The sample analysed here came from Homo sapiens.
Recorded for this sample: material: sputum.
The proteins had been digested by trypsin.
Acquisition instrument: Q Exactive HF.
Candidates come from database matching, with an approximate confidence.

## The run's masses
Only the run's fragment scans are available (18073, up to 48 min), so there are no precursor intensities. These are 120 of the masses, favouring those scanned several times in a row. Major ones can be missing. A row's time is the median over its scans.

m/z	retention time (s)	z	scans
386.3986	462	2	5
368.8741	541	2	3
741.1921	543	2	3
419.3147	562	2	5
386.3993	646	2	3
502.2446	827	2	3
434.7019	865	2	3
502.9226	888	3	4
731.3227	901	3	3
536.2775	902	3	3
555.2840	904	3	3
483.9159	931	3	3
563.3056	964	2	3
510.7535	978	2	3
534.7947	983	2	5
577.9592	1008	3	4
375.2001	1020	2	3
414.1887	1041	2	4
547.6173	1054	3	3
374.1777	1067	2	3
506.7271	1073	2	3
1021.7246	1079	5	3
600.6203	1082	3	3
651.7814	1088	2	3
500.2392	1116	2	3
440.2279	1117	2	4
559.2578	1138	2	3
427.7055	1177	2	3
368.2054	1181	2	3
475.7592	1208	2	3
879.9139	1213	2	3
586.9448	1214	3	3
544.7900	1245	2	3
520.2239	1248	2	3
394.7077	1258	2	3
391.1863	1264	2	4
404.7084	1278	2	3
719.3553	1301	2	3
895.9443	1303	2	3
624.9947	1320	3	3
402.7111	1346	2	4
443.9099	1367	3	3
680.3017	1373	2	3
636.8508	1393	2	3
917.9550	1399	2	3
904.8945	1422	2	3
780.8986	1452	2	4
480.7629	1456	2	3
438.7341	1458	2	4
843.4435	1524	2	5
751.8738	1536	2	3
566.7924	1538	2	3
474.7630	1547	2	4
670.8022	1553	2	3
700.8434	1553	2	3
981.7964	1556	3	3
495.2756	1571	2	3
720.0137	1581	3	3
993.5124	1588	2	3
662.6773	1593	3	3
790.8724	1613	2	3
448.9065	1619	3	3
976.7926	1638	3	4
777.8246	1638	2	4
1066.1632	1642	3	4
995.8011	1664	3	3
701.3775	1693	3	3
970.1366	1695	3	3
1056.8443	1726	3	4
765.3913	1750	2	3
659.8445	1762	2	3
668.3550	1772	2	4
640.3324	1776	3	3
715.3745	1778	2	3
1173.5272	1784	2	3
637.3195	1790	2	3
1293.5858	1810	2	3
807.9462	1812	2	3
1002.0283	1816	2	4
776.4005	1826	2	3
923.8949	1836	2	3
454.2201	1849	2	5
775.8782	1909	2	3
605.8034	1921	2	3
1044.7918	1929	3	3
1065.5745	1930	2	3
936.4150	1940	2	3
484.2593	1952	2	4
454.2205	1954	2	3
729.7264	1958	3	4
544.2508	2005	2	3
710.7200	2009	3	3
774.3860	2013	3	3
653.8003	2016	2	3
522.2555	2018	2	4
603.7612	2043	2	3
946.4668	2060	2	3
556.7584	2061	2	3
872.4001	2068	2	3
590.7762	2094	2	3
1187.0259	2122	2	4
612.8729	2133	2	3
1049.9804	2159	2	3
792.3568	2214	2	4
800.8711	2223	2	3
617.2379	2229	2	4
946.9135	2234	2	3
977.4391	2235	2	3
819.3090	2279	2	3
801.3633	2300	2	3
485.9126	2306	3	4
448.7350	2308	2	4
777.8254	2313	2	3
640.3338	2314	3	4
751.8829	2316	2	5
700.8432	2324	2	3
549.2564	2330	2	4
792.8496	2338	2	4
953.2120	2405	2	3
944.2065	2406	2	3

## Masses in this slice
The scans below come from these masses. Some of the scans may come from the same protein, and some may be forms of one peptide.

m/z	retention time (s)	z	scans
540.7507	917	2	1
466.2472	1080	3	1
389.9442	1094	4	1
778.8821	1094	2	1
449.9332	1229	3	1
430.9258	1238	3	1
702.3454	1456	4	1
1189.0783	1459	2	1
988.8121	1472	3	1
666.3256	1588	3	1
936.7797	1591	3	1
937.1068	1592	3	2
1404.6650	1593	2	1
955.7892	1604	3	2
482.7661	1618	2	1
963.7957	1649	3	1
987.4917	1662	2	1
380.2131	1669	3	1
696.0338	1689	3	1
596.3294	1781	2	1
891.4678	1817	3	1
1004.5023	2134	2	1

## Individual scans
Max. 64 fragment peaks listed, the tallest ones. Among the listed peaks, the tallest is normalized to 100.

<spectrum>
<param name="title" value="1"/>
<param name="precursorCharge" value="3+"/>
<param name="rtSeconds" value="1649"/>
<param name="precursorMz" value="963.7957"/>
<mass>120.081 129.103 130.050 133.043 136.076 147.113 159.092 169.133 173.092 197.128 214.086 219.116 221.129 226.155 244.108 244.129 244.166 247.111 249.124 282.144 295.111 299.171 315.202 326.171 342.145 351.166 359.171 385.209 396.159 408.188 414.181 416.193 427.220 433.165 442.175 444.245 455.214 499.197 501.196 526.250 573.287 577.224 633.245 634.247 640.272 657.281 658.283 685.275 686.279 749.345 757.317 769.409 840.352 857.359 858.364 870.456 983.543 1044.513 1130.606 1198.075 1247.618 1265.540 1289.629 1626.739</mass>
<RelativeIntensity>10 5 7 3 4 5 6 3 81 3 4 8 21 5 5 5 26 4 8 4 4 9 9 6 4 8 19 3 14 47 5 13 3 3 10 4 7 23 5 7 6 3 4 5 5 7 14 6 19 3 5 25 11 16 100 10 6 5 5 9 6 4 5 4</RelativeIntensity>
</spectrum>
First choice: TFM(ox)VGSYGPRPEEYEFLTPVEEAPK
Assignment confidence: secure
Source protein: Rho GDP-dissociation inhibitor 2 (ARHGDIB, P52566)
Assigned peaks: y1 at 147.113; y2 at 244.166; y3 at 315.202; y4 at 444.245; y5 at 573.287; y7 at 769.409; y7(2+) at 385.209; y8 at 870.456; y9 at 983.543; y10 at 1130.606; y18(2+) at 1044.513; y21(2+) at 1198.075; y22(2+) at 1247.618; b2 at 249.124; b3 at 396.159; y1-H2O at 129.103; y2-H2O at 226.155; y4-NH3 at 427.220; a2 at 221.129; internal VGS at 244.129; internal PVE at 326.171; internal PVEE at 455.214; internal PVEEA at 526.250; imm(F) at 120.081; imm(Y) at 136.076

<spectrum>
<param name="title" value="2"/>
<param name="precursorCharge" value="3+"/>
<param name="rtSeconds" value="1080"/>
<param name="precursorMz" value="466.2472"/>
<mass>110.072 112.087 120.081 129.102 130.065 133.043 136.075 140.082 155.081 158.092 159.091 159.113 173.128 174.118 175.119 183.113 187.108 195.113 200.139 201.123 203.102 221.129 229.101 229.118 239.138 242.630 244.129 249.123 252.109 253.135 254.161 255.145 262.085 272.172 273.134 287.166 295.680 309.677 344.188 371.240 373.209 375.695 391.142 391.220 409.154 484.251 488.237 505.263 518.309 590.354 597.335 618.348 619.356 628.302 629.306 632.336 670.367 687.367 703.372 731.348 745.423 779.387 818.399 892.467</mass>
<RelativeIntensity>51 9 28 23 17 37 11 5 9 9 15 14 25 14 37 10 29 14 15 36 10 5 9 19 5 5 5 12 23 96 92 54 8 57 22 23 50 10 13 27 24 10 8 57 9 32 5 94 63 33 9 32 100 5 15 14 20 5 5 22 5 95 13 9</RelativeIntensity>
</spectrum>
First choice: RPHNIC(cam)TFVPR
Assignment confidence: secure
Source protein: Myeloblastin (PRTN3, P24158)
Assigned peaks: y1 at 175.119; y2 at 272.172; y3 at 371.240; y4 at 518.309; y5 at 619.356; y6 at 779.387; y7 at 892.467; b2 at 254.161; b3 at 391.220; b4 at 505.263; b4(2+) at 253.135; b5 at 618.348; b5(2+) at 309.677; y1-NH3 at 158.092; y2-NH3 at 255.145; b3-H2O at 373.209; b3-H2O(2+) at 187.108; b4-NH3 at 488.237; b4-H2O(2+) at 244.129; a5 at 590.354; internal TF-CO at 221.129; internal TF at 249.123; internal HN at 252.109; internal C(cam)T at 262.085; internal C(cam)TF-H2O at 391.142; internal C(cam)TF at 409.154; imm(H) at 110.072; imm(R-NH3) at 112.087; imm(F) at 120.081; imm(C(cam)) at 133.043

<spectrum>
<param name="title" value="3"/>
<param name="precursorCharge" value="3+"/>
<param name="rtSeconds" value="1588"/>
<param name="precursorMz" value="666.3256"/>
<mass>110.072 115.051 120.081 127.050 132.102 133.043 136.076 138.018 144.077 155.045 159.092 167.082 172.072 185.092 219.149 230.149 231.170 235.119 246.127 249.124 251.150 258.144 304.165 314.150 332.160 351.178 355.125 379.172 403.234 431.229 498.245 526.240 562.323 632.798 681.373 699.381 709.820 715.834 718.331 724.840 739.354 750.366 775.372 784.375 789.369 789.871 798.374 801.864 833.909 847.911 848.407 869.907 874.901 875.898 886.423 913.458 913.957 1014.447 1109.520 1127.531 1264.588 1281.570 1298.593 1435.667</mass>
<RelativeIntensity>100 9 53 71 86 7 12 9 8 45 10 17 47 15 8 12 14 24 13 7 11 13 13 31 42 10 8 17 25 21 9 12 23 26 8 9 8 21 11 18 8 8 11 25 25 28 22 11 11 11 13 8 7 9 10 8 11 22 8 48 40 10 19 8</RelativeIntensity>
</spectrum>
First choice: GNPGSHFC(cam)GGTLIHPSFVL
Assignment confidence: favoured
Source protein: Myeloblastin (PRTN3, P24158), if the peptide is right
Assigned peaks: y1 at 132.102; y2 at 231.170; y5 at 562.323; y6 at 699.381; y17(2+) at 913.458; b2 at 172.072; b13 at 1298.593; b14 at 1435.667; b14(2+) at 718.331; y6-H2O at 681.373; b2-NH3 at 155.045; b13-NH3 at 1281.570; b14-NH3(2+) at 709.820; b16-NH3(2+) at 801.864; b17-H2O(2+) at 874.901; a2 at 144.077; internal PSF-H2O at 314.150; internal PSF at 332.160; internal PGSH at 379.172; internal PSFV at 431.229; internal PGSHF at 526.240; imm(H) at 110.072; imm(F) at 120.081; imm(C(cam)) at 133.043; y17(2+)+i at 913.957

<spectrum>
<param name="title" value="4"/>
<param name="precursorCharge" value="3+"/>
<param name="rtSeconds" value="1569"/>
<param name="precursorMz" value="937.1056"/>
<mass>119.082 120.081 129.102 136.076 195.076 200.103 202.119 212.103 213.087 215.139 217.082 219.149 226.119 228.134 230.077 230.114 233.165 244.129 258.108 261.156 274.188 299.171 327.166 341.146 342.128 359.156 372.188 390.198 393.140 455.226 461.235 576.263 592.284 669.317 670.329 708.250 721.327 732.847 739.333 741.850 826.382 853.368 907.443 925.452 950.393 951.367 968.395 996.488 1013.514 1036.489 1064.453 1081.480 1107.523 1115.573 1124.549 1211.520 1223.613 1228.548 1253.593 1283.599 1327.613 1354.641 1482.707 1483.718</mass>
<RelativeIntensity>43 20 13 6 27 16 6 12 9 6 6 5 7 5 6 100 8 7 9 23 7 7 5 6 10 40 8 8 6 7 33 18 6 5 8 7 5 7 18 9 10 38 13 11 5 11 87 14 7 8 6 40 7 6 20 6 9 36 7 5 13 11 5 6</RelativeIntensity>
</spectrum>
First choice: TQEPTQQHFSVAQVFLN(deam)NYDAENK
Assignment confidence: probable
Other contenders: TQEPTQQHFSVAQVFLNN(deam)YDAENK [outside chance]
The doubt is over which residue is modified.
Source protein: Myeloblastin (PRTN3, P24158)
Assigned peaks for the leading candidate: y2 at 261.156; y3 at 390.198; y4 at 461.235; y5 at 576.263; y7 at 853.368; y8 at 968.395; y9 at 1081.480; y10 at 1228.548; y11 at 1327.613; b2 at 230.114; b3 at 359.156; b11 at 1283.599; b12 at 1354.641; b13 at 1482.707; b13(2+) at 741.850; y1-H2O at 129.102; y2-NH3 at 244.129; y3-H2O at 372.188; y8-H2O at 950.393; y8-NH3 at 951.367; y9-NH3 at 1064.453; y10-NH3 at 1211.520; b2-H2O at 212.103; b2-NH3 at 213.087; b3-H2O at 341.146; b3-NH3 at 342.128; b13-H2O(2+) at 732.847; a2 at 202.119; internal AQ at 200.103; internal QV at 228.134; internal N(deam)N at 230.077; internal QE at 258.108; internal VAQ at 299.171; internal PTQ at 327.166; internal N(deam)NY at 393.140; internal PTQQ at 455.226; internal PTQQH at 592.284; imm(F) at 120.081; imm(Y) at 136.076; b13+i at 1483.718

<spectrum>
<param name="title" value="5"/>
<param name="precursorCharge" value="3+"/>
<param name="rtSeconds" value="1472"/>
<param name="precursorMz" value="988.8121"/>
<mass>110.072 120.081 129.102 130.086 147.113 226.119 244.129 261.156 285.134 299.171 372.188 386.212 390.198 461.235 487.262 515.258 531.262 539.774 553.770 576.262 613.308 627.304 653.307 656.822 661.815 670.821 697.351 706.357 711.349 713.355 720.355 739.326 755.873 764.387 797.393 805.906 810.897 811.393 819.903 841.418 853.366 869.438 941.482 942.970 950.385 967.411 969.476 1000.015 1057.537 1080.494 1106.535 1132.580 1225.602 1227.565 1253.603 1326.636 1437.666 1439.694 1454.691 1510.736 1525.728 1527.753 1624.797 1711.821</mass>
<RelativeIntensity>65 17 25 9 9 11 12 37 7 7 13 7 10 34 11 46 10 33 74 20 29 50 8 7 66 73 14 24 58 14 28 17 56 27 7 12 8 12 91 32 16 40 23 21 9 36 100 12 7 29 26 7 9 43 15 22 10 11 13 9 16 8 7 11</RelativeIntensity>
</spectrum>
Relative to scan 4, this peptide measures about 155.12 Da heavier. The peaks in common include that scan's y2, y3, y4, y5 and y7.
First choice: RTQEPTQQHFSVAQVFLNNYDAENK
Assignment confidence: secure
Source protein: Myeloblastin (PRTN3, P24158)
Assigned peaks: y1 at 147.113; y2 at 261.156; y3 at 390.198; y4 at 461.235; y5 at 576.262; y6 at 739.326; y7 at 853.366; y8 at 967.411; y9 at 1080.494; y10 at 1227.565; y11 at 1326.636; y12 at 1454.691; y13 at 1525.728; y14 at 1624.797; y15 at 1711.821; b3 at 386.212; b4 at 515.258; b6 at 713.355; b7 at 841.418; b8 at 969.476; b9 at 1106.535; b9(2+) at 553.770; b10 at 1253.603; b10(2+) at 627.304; b11(2+) at 670.821; b12 at 1439.694; b12(2+) at 720.355; b13 at 1510.736; b13(2+) at 755.873; b14(2+) at 819.903; b15(2+) at 869.438; b16(2+) at 942.970; y1-H2O at 129.102; y1-NH3 at 130.086; y2-NH3 at 244.129; y3-H2O at 372.188; y8-NH3 at 950.385; y12-NH3 at 1437.666; b11-H2O(2+) at 661.815; b12-H2O(2+) at 711.349; b14-H2O(2+) at 810.897; b14-NH3(2+) at 811.393; a4 at 487.262; a8 at 941.482; a10 at 1225.602; internal HF at 285.134; internal VAQ at 299.171; imm(H) at 110.072; imm(F) at 120.081

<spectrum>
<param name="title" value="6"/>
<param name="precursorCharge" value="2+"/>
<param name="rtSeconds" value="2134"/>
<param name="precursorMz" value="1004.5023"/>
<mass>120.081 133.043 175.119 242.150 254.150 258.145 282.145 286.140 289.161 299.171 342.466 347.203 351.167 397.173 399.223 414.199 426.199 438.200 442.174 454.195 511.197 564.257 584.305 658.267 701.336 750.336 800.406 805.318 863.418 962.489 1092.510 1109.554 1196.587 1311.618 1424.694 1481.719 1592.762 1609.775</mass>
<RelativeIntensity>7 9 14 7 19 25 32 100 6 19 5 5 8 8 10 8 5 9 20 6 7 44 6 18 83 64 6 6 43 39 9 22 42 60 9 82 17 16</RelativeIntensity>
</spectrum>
First choice: DGIIQGIDSFVIWGC(cam)ATR
Assignment confidence: secure
Source protein: Myeloblastin (PRTN3, P24158)
Assigned peaks: y1 at 175.119; y3 at 347.203; y5 at 564.257; y6 at 750.336; y7 at 863.418; y8 at 962.489; y9 at 1109.554; y10 at 1196.587; y11 at 1311.618; y12 at 1424.694; y13 at 1481.719; y14 at 1609.775; b3 at 286.140; b4 at 399.223; b6 at 584.305; y14-NH3 at 1592.762; a3 at 258.145; internal IQ at 242.150; internal IQG at 299.171; internal QGID at 414.199; imm(F) at 120.081; imm(C(cam)) at 133.043

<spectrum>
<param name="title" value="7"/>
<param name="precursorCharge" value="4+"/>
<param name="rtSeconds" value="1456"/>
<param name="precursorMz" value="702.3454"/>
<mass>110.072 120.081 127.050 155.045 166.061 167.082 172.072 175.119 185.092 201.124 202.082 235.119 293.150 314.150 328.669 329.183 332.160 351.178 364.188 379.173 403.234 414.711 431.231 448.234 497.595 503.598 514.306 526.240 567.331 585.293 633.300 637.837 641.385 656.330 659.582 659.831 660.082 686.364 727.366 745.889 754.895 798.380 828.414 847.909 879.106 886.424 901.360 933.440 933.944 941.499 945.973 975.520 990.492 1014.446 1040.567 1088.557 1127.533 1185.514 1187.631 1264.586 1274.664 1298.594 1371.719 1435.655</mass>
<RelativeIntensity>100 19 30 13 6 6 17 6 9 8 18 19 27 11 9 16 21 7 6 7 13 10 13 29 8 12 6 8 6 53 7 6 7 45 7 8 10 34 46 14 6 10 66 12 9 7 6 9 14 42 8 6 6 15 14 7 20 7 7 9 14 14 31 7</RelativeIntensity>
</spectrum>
First choice: GNPGSHFC(cam)GGTLIHPSFVLTAAHC(cam)LR
Assignment confidence: secure
Source protein: Myeloblastin (PRTN3, P24158)
Assigned peaks: y1 at 175.119; y3 at 448.234; y4 at 585.293; y4(2+) at 293.150; y5 at 656.330; y5(2+) at 328.669; y6 at 727.366; y6(2+) at 364.188; y7 at 828.414; y7(2+) at 414.711; y8 at 941.499; y9 at 1040.567; y10 at 1187.631; y11 at 1274.664; y11(2+) at 637.837; y12 at 1371.719; y12(2+) at 686.364; y13(2+) at 754.895; y13(3+) at 503.598; y18(2+) at 975.520; y24(3+) at 879.106; y24(4+) at 659.582; b2 at 172.072; b12 at 1185.514; b13 at 1298.594; b14 at 1435.655; b18(2+) at 933.440; y13-H2O(2+) at 745.889; b2-NH3 at 155.045; internal PS-H2O at 167.082; internal PS at 185.092; internal HP at 235.119; internal PSF-H2O at 314.150; internal GGTL at 329.183; internal PSF at 332.160; internal PGSH at 379.173; internal PSFV at 431.231; internal PGSHF at 526.240; imm(H) at 110.072; imm(F) at 120.081; y24(4+)+i at 659.831; y24(4+)+2i at 660.082; b18(2+)+i at 933.944

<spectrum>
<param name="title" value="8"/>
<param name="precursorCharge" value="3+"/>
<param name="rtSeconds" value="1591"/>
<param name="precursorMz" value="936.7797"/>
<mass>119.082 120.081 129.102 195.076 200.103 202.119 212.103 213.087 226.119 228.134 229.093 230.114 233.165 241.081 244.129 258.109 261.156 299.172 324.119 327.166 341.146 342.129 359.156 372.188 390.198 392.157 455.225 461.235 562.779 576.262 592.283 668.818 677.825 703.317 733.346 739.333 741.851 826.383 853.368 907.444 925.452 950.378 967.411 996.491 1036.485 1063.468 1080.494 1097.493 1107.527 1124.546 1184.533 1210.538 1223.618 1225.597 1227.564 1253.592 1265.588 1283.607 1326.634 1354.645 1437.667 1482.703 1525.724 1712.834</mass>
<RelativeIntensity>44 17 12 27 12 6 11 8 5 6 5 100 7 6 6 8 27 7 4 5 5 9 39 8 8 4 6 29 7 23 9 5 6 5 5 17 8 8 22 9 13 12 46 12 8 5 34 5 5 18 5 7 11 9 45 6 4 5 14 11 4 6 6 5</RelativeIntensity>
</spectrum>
Against scan 4, this peptide measures about 0.98 Da lighter. Recurring here: that scan's b12, b13, b13(2+), y2, y3, y4, y5 and y7. Moved by the same mass: that scan's y8 to 967.411, y9 to 1080.494, y10 to 1227.564, y11 to 1326.634.
First choice: TQEPTQQHFSVAQVFLNNYDAENK
Assignment confidence: secure
Source protein: Myeloblastin (PRTN3, P24158)
Assigned peaks: y2 at 261.156; y3 at 390.198; y4 at 461.235; y5 at 576.262; y7 at 853.368; y8 at 967.411; y9 at 1080.494; y10 at 1227.564; y11 at 1326.634; y13 at 1525.724; y21(2+) at 1225.597; b2 at 230.114; b3 at 359.156; b9 at 1097.493; b10 at 1184.533; b11 at 1283.607; b12 at 1354.645; b12(2+) at 677.825; b13 at 1482.703; b13(2+) at 741.851; y1-H2O at 129.102; y2-NH3 at 244.129; y3-H2O at 372.188; y8-NH3 at 950.378; y9-NH3 at 1063.468; y10-NH3 at 1210.538; y12-NH3 at 1437.667; b2-H2O at 212.103; b2-NH3 at 213.087; b3-H2O at 341.146; b3-NH3 at 342.129; b11-H2O at 1265.588; b12-H2O(2+) at 668.818; b13-NH3(2+) at 733.346; a2 at 202.119; internal AQ at 200.103; internal QV at 228.134; internal NN at 229.093; internal QE at 258.109; internal VAQ at 299.172; internal PTQ at 327.166; internal NNY at 392.157; internal PTQQ at 455.225; internal PTQQH at 592.283; imm(F) at 120.081

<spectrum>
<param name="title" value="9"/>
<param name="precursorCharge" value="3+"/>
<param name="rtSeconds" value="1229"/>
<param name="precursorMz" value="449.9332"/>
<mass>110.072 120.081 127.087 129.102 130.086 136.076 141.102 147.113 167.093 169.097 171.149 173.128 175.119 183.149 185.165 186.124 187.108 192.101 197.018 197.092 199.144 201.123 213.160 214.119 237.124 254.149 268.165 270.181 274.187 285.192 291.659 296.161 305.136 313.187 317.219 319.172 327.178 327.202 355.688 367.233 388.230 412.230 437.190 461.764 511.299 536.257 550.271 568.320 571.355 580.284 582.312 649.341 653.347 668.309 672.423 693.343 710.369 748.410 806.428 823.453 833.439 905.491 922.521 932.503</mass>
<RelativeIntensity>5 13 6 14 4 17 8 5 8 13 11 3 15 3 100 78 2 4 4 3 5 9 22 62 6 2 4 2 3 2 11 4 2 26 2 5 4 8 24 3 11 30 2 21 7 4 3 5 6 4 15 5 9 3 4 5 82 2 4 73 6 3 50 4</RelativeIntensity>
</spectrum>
First choice: LVNVVLGAH(cam)NVR
Assignment confidence: probable
Source protein: Myeloblastin (PRTN3, P24158)
Assigned peaks: y1 at 175.119; y2 at 274.187; y3 at 388.230; y4 at 582.312; y4(2+) at 291.659; y5 at 653.347; y5(2+) at 327.178; y6 at 710.369; y6(2+) at 355.688; y7 at 823.453; y7(2+) at 412.230; y8 at 922.521; y8(2+) at 461.764; y9(2+) at 511.299; y10(2+) at 568.320; b2 at 213.160; b3 at 327.202; y6-NH3 at 693.343; y7-NH3 at 806.428; y8-NH3 at 905.491; a2 at 185.165; internal VV-CO at 171.149; internal VN-CO at 186.124; internal VV at 199.144; internal VN at 214.119; internal VLG at 270.181; internal VNV at 313.187; internal GAH(cam)N at 437.190; imm(H) at 110.072

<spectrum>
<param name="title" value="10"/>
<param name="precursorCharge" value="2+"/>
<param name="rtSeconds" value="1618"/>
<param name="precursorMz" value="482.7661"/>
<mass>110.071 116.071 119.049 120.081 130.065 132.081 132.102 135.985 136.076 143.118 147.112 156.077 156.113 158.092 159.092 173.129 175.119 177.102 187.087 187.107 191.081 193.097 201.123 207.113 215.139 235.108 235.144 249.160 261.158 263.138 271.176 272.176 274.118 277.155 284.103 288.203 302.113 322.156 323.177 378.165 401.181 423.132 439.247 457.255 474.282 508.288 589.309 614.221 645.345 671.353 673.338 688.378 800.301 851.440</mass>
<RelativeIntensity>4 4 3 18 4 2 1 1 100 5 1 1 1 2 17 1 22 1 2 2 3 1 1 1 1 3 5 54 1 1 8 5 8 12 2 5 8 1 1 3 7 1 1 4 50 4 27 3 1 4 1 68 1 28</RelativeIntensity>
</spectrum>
First choice: LYVDWIR
Assignment confidence: secure
Source protein: Myeloblastin (PRTN3, P24158)
Assigned peaks: y1 at 175.119; y2 at 288.203; y3 at 474.282; y4 at 589.309; y5 at 688.378; y6 at 851.440; b2 at 277.155; y1-NH3 at 158.092; y2-NH3 at 271.176; y3-NH3 at 457.255; y5-NH3 at 671.353; a2 at 249.160; internal YV-CO at 235.144; internal YV at 263.138; internal DW-CO at 274.118; internal DW at 302.113; internal YVD at 378.165; internal VDW at 401.181; imm(Y) at 136.076; imm(W) at 159.092

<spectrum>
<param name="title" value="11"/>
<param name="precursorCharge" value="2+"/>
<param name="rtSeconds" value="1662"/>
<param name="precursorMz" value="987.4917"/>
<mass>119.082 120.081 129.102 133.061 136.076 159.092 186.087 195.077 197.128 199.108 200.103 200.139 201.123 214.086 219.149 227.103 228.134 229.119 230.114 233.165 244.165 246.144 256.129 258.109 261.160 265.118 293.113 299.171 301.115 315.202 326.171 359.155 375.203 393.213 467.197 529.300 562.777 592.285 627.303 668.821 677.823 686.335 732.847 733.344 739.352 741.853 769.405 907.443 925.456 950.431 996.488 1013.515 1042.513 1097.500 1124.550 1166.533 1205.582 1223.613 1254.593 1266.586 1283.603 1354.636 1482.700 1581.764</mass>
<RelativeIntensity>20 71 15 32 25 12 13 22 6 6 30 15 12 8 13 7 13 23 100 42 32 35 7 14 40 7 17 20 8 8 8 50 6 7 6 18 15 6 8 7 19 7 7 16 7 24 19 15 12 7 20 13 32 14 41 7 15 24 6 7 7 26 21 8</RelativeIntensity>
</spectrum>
Relative to scan 8, this peptide measures about 834.35 Da lighter. Recurring here: scan 8's b2, b3, b9, b11, b12, b12(2+), b13 and b13(2+). Moved by the same mass: scan 8's y8 to 133.061 (y1 here), y9 to 246.144 (y2 here), y10 to 393.213 (y3 here).
First choice: TQEPTQQHFSVAQVFLN
Assignment confidence: secure
Source protein: Myeloblastin (PRTN3, P24158)
Assigned peaks: y1 at 133.061; y2 at 246.144; y3 at 393.213; b2 at 230.114; b3 at 359.155; b8 at 950.431; b9 at 1097.500; b11 at 1283.603; b12 at 1354.636; b12(2+) at 677.823; b13 at 1482.700; b13(2+) at 741.853; b14 at 1581.764; y2-H2O at 228.134; y2-NH3 at 229.119; y3-H2O at 375.203; b12-H2O(2+) at 668.821; b13-H2O(2+) at 732.847; b13-NH3(2+) at 733.344; internal PT at 199.108; internal AQ at 200.103; internal EP at 227.103; internal FL-CO at 233.165; internal QE at 258.109; internal FL at 261.160; internal VAQ at 299.171; internal PTQQH at 592.285; internal PTQQHF at 739.352; imm(F) at 120.081

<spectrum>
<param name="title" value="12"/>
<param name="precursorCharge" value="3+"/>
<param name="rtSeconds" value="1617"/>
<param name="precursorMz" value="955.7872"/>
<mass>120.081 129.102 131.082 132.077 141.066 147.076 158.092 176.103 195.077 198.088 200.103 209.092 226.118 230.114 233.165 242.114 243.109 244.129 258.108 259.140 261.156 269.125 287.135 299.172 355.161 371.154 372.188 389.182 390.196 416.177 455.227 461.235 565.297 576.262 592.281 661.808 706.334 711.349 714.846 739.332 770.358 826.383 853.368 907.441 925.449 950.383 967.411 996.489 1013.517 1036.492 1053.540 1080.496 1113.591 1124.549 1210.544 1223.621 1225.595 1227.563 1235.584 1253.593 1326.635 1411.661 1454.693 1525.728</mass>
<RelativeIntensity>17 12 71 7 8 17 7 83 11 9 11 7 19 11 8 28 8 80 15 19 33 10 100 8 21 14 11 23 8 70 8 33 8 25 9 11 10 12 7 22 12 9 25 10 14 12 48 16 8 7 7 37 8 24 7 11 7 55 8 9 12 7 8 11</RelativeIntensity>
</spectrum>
Against scan 8, this peptide measures about 57.02 Da heavier. The peaks in common include scan 8's y5, y7, y8, y9, y10, y11, y13 and y21(2+). Shifted by that mass, divided by the ion's charge: that scan's b2 to 287.135, b3 to 416.177, b12 to 1411.661, b12(2+) to 706.334, b13(2+) to 770.358.
First choice: (cam)-TQEPTQQHFSVAQVFLNNYDAENK
Assignment confidence: favoured
Source protein: Myeloblastin (PRTN3, P24158), if the peptide is right
Assigned peaks: y2 at 261.156; y2(2+) at 131.082; y3 at 390.196; y4 at 461.235; y5 at 576.262; y6 at 739.332; y7 at 853.368; y8 at 967.411; y9 at 1080.496; y10 at 1227.563; y11 at 1326.635; y12 at 1454.693; y13 at 1525.728; y21(2+) at 1225.595; b2 at 287.135; b3 at 416.177; b12 at 1411.661; b12(2+) at 706.334; b13(2+) at 770.358; y1-H2O at 129.102; y2-NH3 at 244.129; y3-H2O at 372.188; y8-NH3 at 950.383; y10-NH3 at 1210.544; b2-H2O at 269.125; b11-H2O(2+) at 661.808; a2 at 259.140; internal AQ at 200.103; internal TQ at 230.114; internal QE at 258.108; internal VAQ at 299.172; internal QEP at 355.161; internal PTQQ at 455.227; internal PTQQH at 592.281; imm(F) at 120.081

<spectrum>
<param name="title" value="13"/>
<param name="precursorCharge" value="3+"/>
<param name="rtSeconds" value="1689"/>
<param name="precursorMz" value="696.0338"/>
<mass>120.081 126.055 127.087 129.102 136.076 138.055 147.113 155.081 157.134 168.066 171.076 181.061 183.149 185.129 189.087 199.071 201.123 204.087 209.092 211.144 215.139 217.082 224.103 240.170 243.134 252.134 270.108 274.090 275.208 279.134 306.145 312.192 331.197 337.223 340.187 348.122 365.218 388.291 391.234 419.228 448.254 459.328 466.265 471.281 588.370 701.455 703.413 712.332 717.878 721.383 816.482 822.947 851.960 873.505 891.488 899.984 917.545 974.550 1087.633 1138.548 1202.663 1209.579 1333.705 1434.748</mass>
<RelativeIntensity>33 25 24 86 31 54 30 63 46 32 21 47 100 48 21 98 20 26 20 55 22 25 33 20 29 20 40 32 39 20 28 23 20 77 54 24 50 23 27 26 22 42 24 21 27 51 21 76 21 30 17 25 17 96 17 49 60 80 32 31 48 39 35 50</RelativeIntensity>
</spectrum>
First choice: ESAPGPITMDLTGDLEALKK
Assignment confidence: probable
Source protein: Rho GDP-dissociation inhibitor 2 (ARHGDIB, P52566)
Assigned peaks: y1 at 147.113; y2 at 275.208; y3 at 388.291; y4 at 459.328; y5 at 588.370; y6 at 701.455; y7 at 816.482; y8 at 873.505; y9 at 974.550; y10 at 1087.633; y11 at 1202.663; y12 at 1333.705; y13 at 1434.748; y13(2+) at 717.878; y15(2+) at 822.947; y17(2+) at 899.984; b2 at 217.082; y1-H2O at 129.102; b2-H2O at 199.071; b3-H2O at 270.108; a2 at 189.087; internal PGP at 252.134; internal PIT at 312.192; internal TMD at 348.122; internal PGPI at 365.218; internal PGPIT at 466.265

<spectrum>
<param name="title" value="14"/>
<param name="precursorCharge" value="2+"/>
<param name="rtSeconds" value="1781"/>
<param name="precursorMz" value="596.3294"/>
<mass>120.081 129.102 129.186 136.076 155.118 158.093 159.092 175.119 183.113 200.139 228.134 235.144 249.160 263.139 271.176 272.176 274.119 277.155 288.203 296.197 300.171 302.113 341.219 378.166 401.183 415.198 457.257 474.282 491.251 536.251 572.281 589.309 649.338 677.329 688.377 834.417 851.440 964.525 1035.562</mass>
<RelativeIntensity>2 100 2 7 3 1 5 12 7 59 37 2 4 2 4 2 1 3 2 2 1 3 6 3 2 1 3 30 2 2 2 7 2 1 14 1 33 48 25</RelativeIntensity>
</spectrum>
Relative to scan 10, the neutral mass is about 227.13 Da heavier. Recurring here: scan 10's y1, y2, y3, y4, y5 and y6.
First choice: (cam)-VALYVDWIR
Assignment confidence: probable
Source protein: Myeloblastin (PRTN3, P24158)
Assigned peaks: y1 at 175.119; y2 at 288.203; y3 at 474.282; y4 at 589.309; y5 at 688.377; y6 at 851.440; y7 at 964.525; y8 at 1035.562; b2 at 228.134; b3 at 341.219; y1-NH3 at 158.093; y2-NH3 at 271.176; y3-NH3 at 457.257; y4-NH3 at 572.281; y6-NH3 at 834.417; a1 at 129.102; a2 at 200.139; internal YV-CO at 235.144; internal LY-CO at 249.160; internal YV at 263.139; internal WI-CO at 272.176; internal DW-CO at 274.119; internal LY at 277.155; internal WI at 300.171; internal DW at 302.113; internal YVD at 378.166; internal VDW at 401.183; internal DWI at 415.198; internal LYVD at 491.251; imm(Y) at 136.076; imm(W) at 159.092

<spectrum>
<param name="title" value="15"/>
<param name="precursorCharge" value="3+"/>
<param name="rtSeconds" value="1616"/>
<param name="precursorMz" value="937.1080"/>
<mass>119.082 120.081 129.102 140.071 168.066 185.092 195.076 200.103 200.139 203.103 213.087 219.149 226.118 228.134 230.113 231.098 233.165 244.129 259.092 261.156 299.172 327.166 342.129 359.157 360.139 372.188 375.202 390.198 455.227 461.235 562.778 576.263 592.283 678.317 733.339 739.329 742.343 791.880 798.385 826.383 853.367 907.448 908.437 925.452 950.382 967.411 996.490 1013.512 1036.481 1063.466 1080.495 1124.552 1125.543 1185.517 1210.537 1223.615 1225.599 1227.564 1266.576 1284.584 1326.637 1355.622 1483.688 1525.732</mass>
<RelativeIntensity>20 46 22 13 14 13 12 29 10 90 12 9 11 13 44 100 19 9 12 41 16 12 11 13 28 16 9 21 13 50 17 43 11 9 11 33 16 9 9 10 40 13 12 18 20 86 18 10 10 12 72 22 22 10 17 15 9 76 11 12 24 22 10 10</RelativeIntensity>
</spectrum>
Same precursor as scan 4. A modification may sit on another residue here, which would move the fragments between the two sites. Shared peaks include that scan's y2, y3, y4, y5 and y7.
First choice: TQ(deam)EPTQQHFSVAQVFLNNYDAENK
Assignment confidence: favoured
Other contenders: TQEPTQQ(deam)HFSVAQVFLNNYDAENK [outside chance]; TQEPTQ(deam)QHFSVAQVFLNNYDAENK [outside chance]
The doubt is over which residue is modified.
Source protein: Myeloblastin (PRTN3, P24158)
Assigned peaks for the leading candidate: y2 at 261.156; y3 at 390.198; y4 at 461.235; y5 at 576.263; y6 at 739.329; y7 at 853.367; y8 at 967.411; y9 at 1080.495; y10 at 1227.564; y11 at 1326.637; y13 at 1525.732; y21(2+) at 1225.599; b2 at 231.098; b3 at 360.139; b10 at 1185.517; b11 at 1284.584; b12 at 1355.622; b12(2+) at 678.317; b13 at 1483.688; b13(2+) at 742.343; b14(2+) at 791.880; y1-H2O at 129.102; y2-NH3 at 244.129; y3-H2O at 372.188; y8-NH3 at 950.382; y9-NH3 at 1063.466; b2-H2O at 213.087; b3-H2O at 342.129; b11-H2O at 1266.576; b13-H2O(2+) at 733.339; a2 at 203.103; internal AQ at 200.103; internal QV-CO at 200.139; internal QV at 228.134; internal TQ at 230.113; internal Q(deam)E at 259.092; internal VAQ at 299.172; internal PTQ at 327.166; internal QVF at 375.202; internal PTQQ at 455.227; internal PTQQH at 592.283; imm(F) at 120.081

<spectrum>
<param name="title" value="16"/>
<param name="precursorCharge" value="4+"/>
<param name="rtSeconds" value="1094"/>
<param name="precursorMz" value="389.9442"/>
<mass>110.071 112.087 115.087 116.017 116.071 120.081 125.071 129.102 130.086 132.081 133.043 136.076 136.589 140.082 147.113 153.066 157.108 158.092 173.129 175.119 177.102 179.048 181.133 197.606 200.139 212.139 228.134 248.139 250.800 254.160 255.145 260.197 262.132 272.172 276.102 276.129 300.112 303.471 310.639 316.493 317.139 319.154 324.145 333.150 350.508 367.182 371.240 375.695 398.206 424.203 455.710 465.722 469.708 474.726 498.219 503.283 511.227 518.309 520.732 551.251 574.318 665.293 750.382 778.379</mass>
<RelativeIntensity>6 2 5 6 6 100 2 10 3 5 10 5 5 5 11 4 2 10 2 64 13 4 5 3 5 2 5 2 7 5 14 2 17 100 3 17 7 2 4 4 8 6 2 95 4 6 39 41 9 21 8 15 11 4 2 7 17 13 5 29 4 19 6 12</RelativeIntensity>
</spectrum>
Compared with scan 2, the neutral mass is about 160.03 Da heavier. Recurring here: that scan's y1, y2, y3 and y4. Shifted by that mass, divided by the ion's charge: scan 2's b3 to 551.251 (b4 here), b4 to 665.293 (b5 here), b4(2+) to 333.150 (b5(2+) here), b5 to 778.379 (b6 here).
First choice: C(cam)RPHNIC(cam)TFVPR
Assignment confidence: secure
Source protein: Myeloblastin (PRTN3, P24158)
Assigned peaks: y1 at 175.119; y2 at 272.172; y2(2+) at 136.589; y3 at 371.240; y4 at 518.309; b2 at 317.139; b4 at 551.251; b4(2+) at 276.129; b5 at 665.293; b5(2+) at 333.150; b6 at 778.379; b7(2+) at 469.708; y1-H2O at 157.108; y1-NH3 at 158.092; y2-H2O at 254.160; y2-NH3 at 255.145; b2-NH3 at 300.112; b5-H2O(2+) at 324.145; b8-H2O(2+) at 511.227; a1 at 133.043; a6 at 750.382; internal NI-CO at 200.139; internal NI at 228.134; imm(H) at 110.071; imm(R-NH3) at 112.087; imm(F) at 120.081

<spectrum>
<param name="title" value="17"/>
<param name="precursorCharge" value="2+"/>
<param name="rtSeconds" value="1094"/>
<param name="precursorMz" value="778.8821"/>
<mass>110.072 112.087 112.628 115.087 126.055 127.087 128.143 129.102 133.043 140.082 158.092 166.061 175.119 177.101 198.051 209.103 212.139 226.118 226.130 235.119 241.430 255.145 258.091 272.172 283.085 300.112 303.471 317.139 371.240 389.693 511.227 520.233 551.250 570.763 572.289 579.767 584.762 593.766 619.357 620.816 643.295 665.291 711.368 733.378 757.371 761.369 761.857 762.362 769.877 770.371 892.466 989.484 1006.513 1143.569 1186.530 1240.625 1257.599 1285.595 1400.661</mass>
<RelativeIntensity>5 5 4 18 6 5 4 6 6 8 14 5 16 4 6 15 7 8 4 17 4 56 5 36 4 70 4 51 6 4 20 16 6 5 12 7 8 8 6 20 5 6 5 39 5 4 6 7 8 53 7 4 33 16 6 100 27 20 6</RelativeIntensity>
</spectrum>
The same neutral mass as scan 16, at another charge and at about the same time. The peaks in common include that scan's b2, b4, b5, y1, y2 and y3.
First choice: C(cam)RPHNIC(cam)TFVPR
Assignment confidence: secure
Source protein: Myeloblastin (PRTN3, P24158)
Assigned peaks: y1 at 175.119; y2 at 272.172; y3 at 371.240; y5 at 619.357; y7 at 892.466; y8 at 1006.513; y9 at 1143.569; y9(2+) at 572.289; y10 at 1240.625; y10(2+) at 620.816; b2 at 317.139; b4 at 551.250; b5 at 665.291; b6(2+) at 389.693; b8(2+) at 520.233; b9 at 1186.530; b9(2+) at 593.766; b10 at 1285.595; b10(2+) at 643.295; y1-NH3 at 158.092; y2-NH3 at 255.145; y6-H2O at 761.369; y6-NH3 at 762.362; y8-NH3 at 989.484; b2-NH3 at 300.112; b8-H2O(2+) at 511.227; b9-H2O(2+) at 584.762; a1 at 133.043; a10 at 1257.599; parent-H2O(2+) at 769.877; parent-NH3(2+) at 770.371; internal PH at 235.119; imm(H) at 110.072; imm(R-NH3) at 112.087

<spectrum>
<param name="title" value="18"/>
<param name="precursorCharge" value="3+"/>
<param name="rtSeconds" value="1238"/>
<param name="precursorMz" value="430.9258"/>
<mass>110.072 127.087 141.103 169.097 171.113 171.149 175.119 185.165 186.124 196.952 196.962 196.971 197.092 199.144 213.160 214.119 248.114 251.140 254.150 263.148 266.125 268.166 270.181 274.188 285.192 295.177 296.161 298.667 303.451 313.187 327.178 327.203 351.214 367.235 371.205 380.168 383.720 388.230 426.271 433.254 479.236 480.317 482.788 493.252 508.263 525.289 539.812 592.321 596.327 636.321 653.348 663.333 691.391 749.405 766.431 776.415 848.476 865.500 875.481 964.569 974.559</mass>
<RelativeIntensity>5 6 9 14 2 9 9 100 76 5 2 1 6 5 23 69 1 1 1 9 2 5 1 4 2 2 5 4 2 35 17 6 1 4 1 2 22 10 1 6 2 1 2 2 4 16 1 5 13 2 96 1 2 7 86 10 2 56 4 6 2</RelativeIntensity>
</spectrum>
Compared with scan 9, the neutral mass is about 57.02 Da lighter. Recurring here: that scan's b2, b3, y1, y2 and y3. Moved by the same mass, divided by the ion's charge: scan 9's y4 to 525.289, y4(2+) to 263.148, y5 to 596.327, y5(2+) to 298.667, y6 to 653.348.
First choice: LVNVVLGAHNVR
Assignment confidence: secure
Source protein: Myeloblastin (PRTN3, P24158)
Assigned peaks: y1 at 175.119; y2 at 274.188; y3 at 388.230; y4 at 525.289; y4(2+) at 263.148; y5 at 596.327; y5(2+) at 298.667; y6 at 653.348; y6(2+) at 327.178; y7 at 766.431; y7(2+) at 383.720; y8 at 865.500; y8(2+) at 433.254; y9 at 964.569; y9(2+) at 482.788; y10(2+) at 539.812; b2 at 213.160; b3 at 327.203; b4 at 426.271; y3-NH3 at 371.205; y4-NH3 at 508.263; y6-NH3 at 636.321; y7-NH3 at 749.405; y8-NH3 at 848.476; a2 at 185.165; internal LG at 171.113; internal VV-CO at 171.149; internal VN-CO at 186.124; internal VV at 199.144; internal VN at 214.119; internal GAH at 266.125; internal VLG at 270.181; internal VNV at 313.187; internal GAHN at 380.168; imm(H) at 110.072

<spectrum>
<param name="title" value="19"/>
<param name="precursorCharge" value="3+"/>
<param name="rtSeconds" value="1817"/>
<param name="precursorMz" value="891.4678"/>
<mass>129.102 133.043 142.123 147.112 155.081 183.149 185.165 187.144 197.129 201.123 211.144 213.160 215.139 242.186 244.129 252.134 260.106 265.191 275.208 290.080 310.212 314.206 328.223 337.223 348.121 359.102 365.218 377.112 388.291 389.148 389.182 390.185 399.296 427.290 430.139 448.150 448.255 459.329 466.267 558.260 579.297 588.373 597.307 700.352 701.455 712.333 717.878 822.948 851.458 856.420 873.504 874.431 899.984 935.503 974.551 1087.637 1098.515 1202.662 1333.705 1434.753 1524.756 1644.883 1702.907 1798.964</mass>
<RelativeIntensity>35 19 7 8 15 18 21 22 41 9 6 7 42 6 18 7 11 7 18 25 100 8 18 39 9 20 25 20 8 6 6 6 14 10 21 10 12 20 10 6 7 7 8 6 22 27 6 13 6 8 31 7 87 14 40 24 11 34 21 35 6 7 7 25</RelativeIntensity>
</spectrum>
Compared with scan 13, the neutral mass is about 586.30 Da heavier. Shared peaks include scan 13's y9, y10, y11, y12, y13, y13(2+), y15(2+) and y17(2+).
First choice: LTLVC(cam)ESAPGPITMDLTGDLEALKK
Assignment confidence: secure
Source protein: Rho GDP-dissociation inhibitor 2 (ARHGDIB, P52566)
Assigned peaks: y1 at 147.112; y2 at 275.208; y3 at 388.291; y4 at 459.329; y5 at 588.373; y6 at 701.455; y8 at 873.504; y9 at 974.551; y10 at 1087.637; y11 at 1202.662; y12 at 1333.705; y13 at 1434.753; y13(2+) at 717.878; y15 at 1644.883; y15(2+) at 822.948; y16(2+) at 851.458; y17 at 1798.964; y17(2+) at 899.984; y18(2+) at 935.503; b2 at 215.139; b3 at 328.223; b4 at 427.290; b8 at 874.431; y1-H2O at 129.102; b2-H2O at 197.129; b3-H2O at 310.212; b8-H2O at 856.420; a2 at 187.144; a4 at 399.296; internal PG at 155.081; internal PI-CO at 183.149; internal LV-CO at 185.165; internal PI at 211.144; internal LV at 213.160; internal LK at 242.186; internal PGP at 252.134; internal VC(cam) at 260.106; internal C(cam)E at 290.080; internal TLV at 314.206; internal TMD at 348.121; internal C(cam)ES-H2O at 359.102; internal PGPI at 365.218; internal C(cam)ES at 377.112; internal VC(cam)E at 389.148; internal C(cam)ESA at 448.150; internal PGPIT at 466.267; internal PITMD at 558.260; internal PGPITM at 597.307; imm(C(cam)) at 133.043

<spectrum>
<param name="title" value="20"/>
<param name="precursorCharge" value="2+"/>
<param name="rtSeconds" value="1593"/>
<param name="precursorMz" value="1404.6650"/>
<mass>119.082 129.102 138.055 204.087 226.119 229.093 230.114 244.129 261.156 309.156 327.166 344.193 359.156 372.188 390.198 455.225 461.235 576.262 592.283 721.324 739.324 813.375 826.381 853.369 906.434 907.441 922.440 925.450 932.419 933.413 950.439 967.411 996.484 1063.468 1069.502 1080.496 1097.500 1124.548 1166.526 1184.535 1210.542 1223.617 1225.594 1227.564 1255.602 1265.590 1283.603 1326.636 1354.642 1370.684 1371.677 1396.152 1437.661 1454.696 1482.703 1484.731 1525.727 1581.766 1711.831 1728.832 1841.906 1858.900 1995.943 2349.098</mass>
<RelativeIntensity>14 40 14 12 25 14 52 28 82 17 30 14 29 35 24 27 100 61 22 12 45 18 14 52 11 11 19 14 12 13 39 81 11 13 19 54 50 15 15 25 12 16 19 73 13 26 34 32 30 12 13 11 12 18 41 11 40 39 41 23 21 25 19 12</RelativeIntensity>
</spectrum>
The same neutral mass as scan 8, at another charge and at about the same time. Shared peaks include scan 8's y5, y7, y8, y9, y10, y11, y13 and y21(2+).
First choice: TQEPTQQHFSVAQVFLNNYDAENK
Assignment confidence: secure
Source protein: Myeloblastin (PRTN3, P24158)
Assigned peaks: y2 at 261.156; y3 at 390.198; y4 at 461.235; y5 at 576.262; y6 at 739.324; y7 at 853.369; y8 at 967.411; y9 at 1080.496; y10 at 1227.564; y11 at 1326.636; y12 at 1454.696; y13 at 1525.727; y15 at 1711.831; y16 at 1858.900; y17 at 1995.943; y21(2+) at 1225.594; b2 at 230.114; b3 at 359.156; b7 at 813.375; b8 at 950.439; b9 at 1097.500; b10 at 1184.535; b11 at 1283.603; b12 at 1354.642; b13 at 1482.703; b14 at 1581.766; b15 at 1728.832; b16 at 1841.906; y1-H2O at 129.102; y2-NH3 at 244.129; y3-H2O at 372.188; y9-NH3 at 1063.468; y10-NH3 at 1210.542; y12-NH3 at 1437.661; b8-H2O at 932.419; b8-NH3 at 933.413; b10-H2O at 1166.526; b11-H2O at 1265.590; a8 at 922.440; a9 at 1069.502; a11 at 1255.602; parent-NH3(2+) at 1396.152; internal NN at 229.093; internal PTQ-H2O at 309.156; internal PTQ at 327.166; internal PTQQ at 455.225; internal PTQQH at 592.283

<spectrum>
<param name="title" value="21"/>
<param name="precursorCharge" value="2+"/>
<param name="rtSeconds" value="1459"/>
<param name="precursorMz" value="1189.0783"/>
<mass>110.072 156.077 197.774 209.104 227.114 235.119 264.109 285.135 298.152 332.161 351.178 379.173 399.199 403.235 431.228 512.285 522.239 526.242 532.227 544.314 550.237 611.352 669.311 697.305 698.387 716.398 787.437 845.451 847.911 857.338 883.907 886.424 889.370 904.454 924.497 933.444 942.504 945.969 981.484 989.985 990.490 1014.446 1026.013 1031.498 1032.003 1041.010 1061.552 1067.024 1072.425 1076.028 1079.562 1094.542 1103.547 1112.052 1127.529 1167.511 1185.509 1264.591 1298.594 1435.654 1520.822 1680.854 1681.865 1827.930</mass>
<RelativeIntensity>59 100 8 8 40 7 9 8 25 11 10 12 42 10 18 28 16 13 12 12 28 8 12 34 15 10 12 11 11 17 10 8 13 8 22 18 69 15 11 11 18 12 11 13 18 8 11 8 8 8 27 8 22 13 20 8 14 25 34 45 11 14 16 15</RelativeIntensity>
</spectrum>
Compared with scan 7, this peptide measures about 429.21 Da lighter. Recurring here: that scan's b12, b13, b14 and b18(2+). Shifted by that mass: that scan's y4 to 156.077 (y1 here), y5 to 227.114 (y2 here), y6 to 298.152 (y3 here), y7 to 399.199 (y4 here), y8 to 512.285 (y5 here).
First choice: GNPGSHFC(cam)GGTLIHPSFVLTAAH
Assignment confidence: secure
Source protein: Myeloblastin (PRTN3, P24158)
Assigned peaks: y1 at 156.077; y2 at 227.114; y3 at 298.152; y4 at 399.199; y5 at 512.285; y6 at 611.352; y8 at 845.451; y9 at 942.504; y10 at 1079.562; y15 at 1520.822; y16 at 1680.854; y17 at 1827.930; y21(2+) at 1103.547; b6 at 550.237; b7 at 697.305; b8 at 857.338; b11 at 1072.425; b12 at 1185.509; b13 at 1298.594; b14 at 1435.654; b17(2+) at 883.907; b18(2+) at 933.444; b19(2+) at 989.985; b21(2+) at 1076.028; y2-H2O at 209.104; y9-H2O at 924.497; y10-H2O at 1061.552; y21-H2O(2+) at 1094.542; b6-H2O at 532.227; b12-H2O at 1167.511; b20-H2O(2+) at 1031.498; b20-NH3(2+) at 1032.003; b21-H2O(2+) at 1067.024; a6 at 522.239; a7 at 669.311; internal HP at 235.119; internal HF at 285.135; internal PSF at 332.161; internal PGSH at 379.173; internal PSFV at 431.228; internal PGSHF at 526.242; internal PSFVL at 544.314; imm(H) at 110.072; b19(2+)+i at 990.490; y16+i at 1681.865

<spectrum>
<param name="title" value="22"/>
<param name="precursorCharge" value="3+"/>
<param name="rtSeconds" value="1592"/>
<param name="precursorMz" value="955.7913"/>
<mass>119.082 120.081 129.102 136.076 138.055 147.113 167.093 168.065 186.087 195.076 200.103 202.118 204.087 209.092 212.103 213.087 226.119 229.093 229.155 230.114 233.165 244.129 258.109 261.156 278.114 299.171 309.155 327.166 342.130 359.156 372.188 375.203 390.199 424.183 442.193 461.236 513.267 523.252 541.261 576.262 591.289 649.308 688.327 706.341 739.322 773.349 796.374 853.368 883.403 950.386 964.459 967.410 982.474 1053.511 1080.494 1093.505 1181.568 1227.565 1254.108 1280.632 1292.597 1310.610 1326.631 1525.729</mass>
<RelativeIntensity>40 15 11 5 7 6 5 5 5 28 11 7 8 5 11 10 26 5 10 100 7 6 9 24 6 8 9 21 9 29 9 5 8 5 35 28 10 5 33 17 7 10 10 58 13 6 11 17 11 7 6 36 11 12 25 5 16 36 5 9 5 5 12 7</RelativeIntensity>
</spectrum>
First choice: TQEPTQQH(cam)FSVAQVFLNNYDAENK
Assignment confidence: outside chance
Source protein: Myeloblastin (PRTN3, P24158), if the peptide is right
Assigned peaks: y1 at 147.113; y2 at 261.156; y3 at 390.199; y4 at 461.236; y5 at 576.262; y6 at 739.322; y7 at 853.368; y8 at 967.410; y9 at 1080.494; y10 at 1227.565; y11 at 1326.631; y13 at 1525.729; y21(2+) at 1254.108; b2 at 230.114; b3 at 359.156; b12(2+) at 706.341; y1-H2O at 129.102; y2-NH3 at 244.129; y3-H2O at 372.188; y8-NH3 at 950.386; b2-H2O at 212.103; b2-NH3 at 213.087; b3-NH3 at 342.130; a2 at 202.118; internal AQ at 200.103; internal NN at 229.093; internal QE at 258.109; internal NY at 278.114; internal VAQ at 299.171; internal PTQ-H2O at 309.155; internal PTQ at 327.166; internal QVF at 375.203; internal PTQQH(cam) at 649.308; internal PTQQH(cam)F at 796.374; imm(F) at 120.081; imm(Y) at 136.076

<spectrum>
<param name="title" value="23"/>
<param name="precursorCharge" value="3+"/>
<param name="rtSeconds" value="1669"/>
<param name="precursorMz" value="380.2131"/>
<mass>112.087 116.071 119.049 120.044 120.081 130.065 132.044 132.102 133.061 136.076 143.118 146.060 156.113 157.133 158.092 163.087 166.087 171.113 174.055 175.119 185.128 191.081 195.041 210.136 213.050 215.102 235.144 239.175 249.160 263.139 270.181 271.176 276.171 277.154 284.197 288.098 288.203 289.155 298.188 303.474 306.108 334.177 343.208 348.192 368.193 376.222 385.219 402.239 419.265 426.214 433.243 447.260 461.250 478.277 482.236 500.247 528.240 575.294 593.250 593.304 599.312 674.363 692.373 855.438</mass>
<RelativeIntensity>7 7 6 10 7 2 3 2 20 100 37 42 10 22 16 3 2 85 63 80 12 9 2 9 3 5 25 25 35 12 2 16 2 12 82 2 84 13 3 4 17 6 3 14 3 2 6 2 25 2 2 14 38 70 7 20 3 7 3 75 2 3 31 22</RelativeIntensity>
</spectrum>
First choice: VALYVDW(kyn)IR
Assignment confidence: probable
Source protein: Myeloblastin (PRTN3, P24158)
Assigned peaks: y1 at 175.119; y2 at 288.203; y3 at 478.277; y4 at 593.304; y5 at 692.373; y6 at 855.438; b2 at 171.113; b3 at 284.197; b4 at 447.260; y1-NH3 at 158.092; y2-NH3 at 271.176; y3-NH3 at 461.250; y4-H2O at 575.294; y5-H2O at 674.363; a2 at 143.118; a4 at 419.265; internal AL-CO at 157.133; internal AL at 185.128; internal VD at 215.102; internal YV-CO at 235.144; internal LY-CO at 249.160; internal YV at 263.139; internal LY at 277.154; internal DW(kyn) at 306.108; internal ALY at 348.192; internal LYV at 376.222; imm(R-NH3) at 112.087; imm(Y) at 136.076

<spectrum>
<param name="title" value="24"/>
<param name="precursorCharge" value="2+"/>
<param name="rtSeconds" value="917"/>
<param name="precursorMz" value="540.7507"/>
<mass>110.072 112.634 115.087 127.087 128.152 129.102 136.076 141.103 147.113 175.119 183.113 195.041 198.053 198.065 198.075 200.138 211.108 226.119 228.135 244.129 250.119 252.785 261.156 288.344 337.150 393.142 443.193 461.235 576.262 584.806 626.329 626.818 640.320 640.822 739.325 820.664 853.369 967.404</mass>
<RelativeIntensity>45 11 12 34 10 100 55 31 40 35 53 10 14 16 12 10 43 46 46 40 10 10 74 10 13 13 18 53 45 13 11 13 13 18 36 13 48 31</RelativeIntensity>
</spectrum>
Against scan 20, this peptide measures about 1727.83 Da lighter. The peaks in common include scan 20's y2, y4, y5, y6, y7 and y8.
First choice: LNNYDAENK
Assignment confidence: secure
Source protein: Myeloblastin (PRTN3, P24158)
Assigned peaks: y1 at 147.113; y2 at 261.156; y4 at 461.235; y5 at 576.262; y6 at 739.325; y7 at 853.369; y8 at 967.404; b2 at 228.135; y1-H2O at 129.102; y2-NH3 at 244.129; b2-NH3 at 211.108; a2 at 200.138; internal NYD at 393.142; imm(Y) at 136.076

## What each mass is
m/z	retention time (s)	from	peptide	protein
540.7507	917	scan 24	LNNYDAENK	PRTN3
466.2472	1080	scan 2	RPHNIC(cam)TFVPR	PRTN3
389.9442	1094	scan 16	C(cam)RPHNIC(cam)TFVPR	PRTN3
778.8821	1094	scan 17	C(cam)RPHNIC(cam)TFVPR	PRTN3
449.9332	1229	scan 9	LVNVVLGAH(cam)NVR	PRTN3
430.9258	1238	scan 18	LVNVVLGAHNVR	PRTN3
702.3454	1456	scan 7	GNPGSHFC(cam)GGTLIHPSFVLTAAHC(cam)LR	PRTN3
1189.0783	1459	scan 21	GNPGSHFC(cam)GGTLIHPSFVLTAAH	PRTN3
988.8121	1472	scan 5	RTQEPTQQHFSVAQVFLNNYDAENK	PRTN3
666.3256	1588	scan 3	GNPGSHFC(cam)GGTLIHPSFVL (uncertain)	PRTN3, if the peptide is right
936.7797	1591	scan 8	TQEPTQQHFSVAQVFLNNYDAENK	PRTN3
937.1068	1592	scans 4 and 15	TQEPTQQHFSVAQVFLN(deam)NYDAENK (site uncertain)	PRTN3
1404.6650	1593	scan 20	TQEPTQQHFSVAQVFLNNYDAENK	PRTN3
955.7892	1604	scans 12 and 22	(cam)-TQEPTQQHFSVAQVFLNNYDAENK (uncertain)	PRTN3, if the peptide is right
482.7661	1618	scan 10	LYVDWIR	PRTN3
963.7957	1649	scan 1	TFM(ox)VGSYGPRPEEYEFLTPVEEAPK	ARHGDIB
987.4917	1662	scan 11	TQEPTQQHFSVAQVFLN	PRTN3
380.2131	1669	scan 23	VALYVDW(kyn)IR	PRTN3
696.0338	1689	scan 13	ESAPGPITMDLTGDLEALKK	ARHGDIB
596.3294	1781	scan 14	(cam)-VALYVDWIR	PRTN3
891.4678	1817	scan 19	LTLVC(cam)ESAPGPITMDLTGDLEALKK	ARHGDIB
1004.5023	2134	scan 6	DGIIQGIDSFVIWGC(cam)ATR	PRTN3

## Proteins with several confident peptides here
- Scans 1, 13 and 19: 3 peptides of Rho GDP-dissociation inhibitor 2 (ARHGDIB, P52566). These scans cover residues 72-96 and 140-164 of its 201 residues.
- Scans 2, 4, 5, 6, 7, 8, 9, 10, 11, 14, 15, 16, 17, 18, 20, 21, 23 and 24: 12 peptides of Myeloblastin (PRTN3, P24158). These scans cover residues 49-74, 80-115, 182-193, 210-227 and 236-244 of its 256 residues. Scans 3, 12 and 22 may belong here too.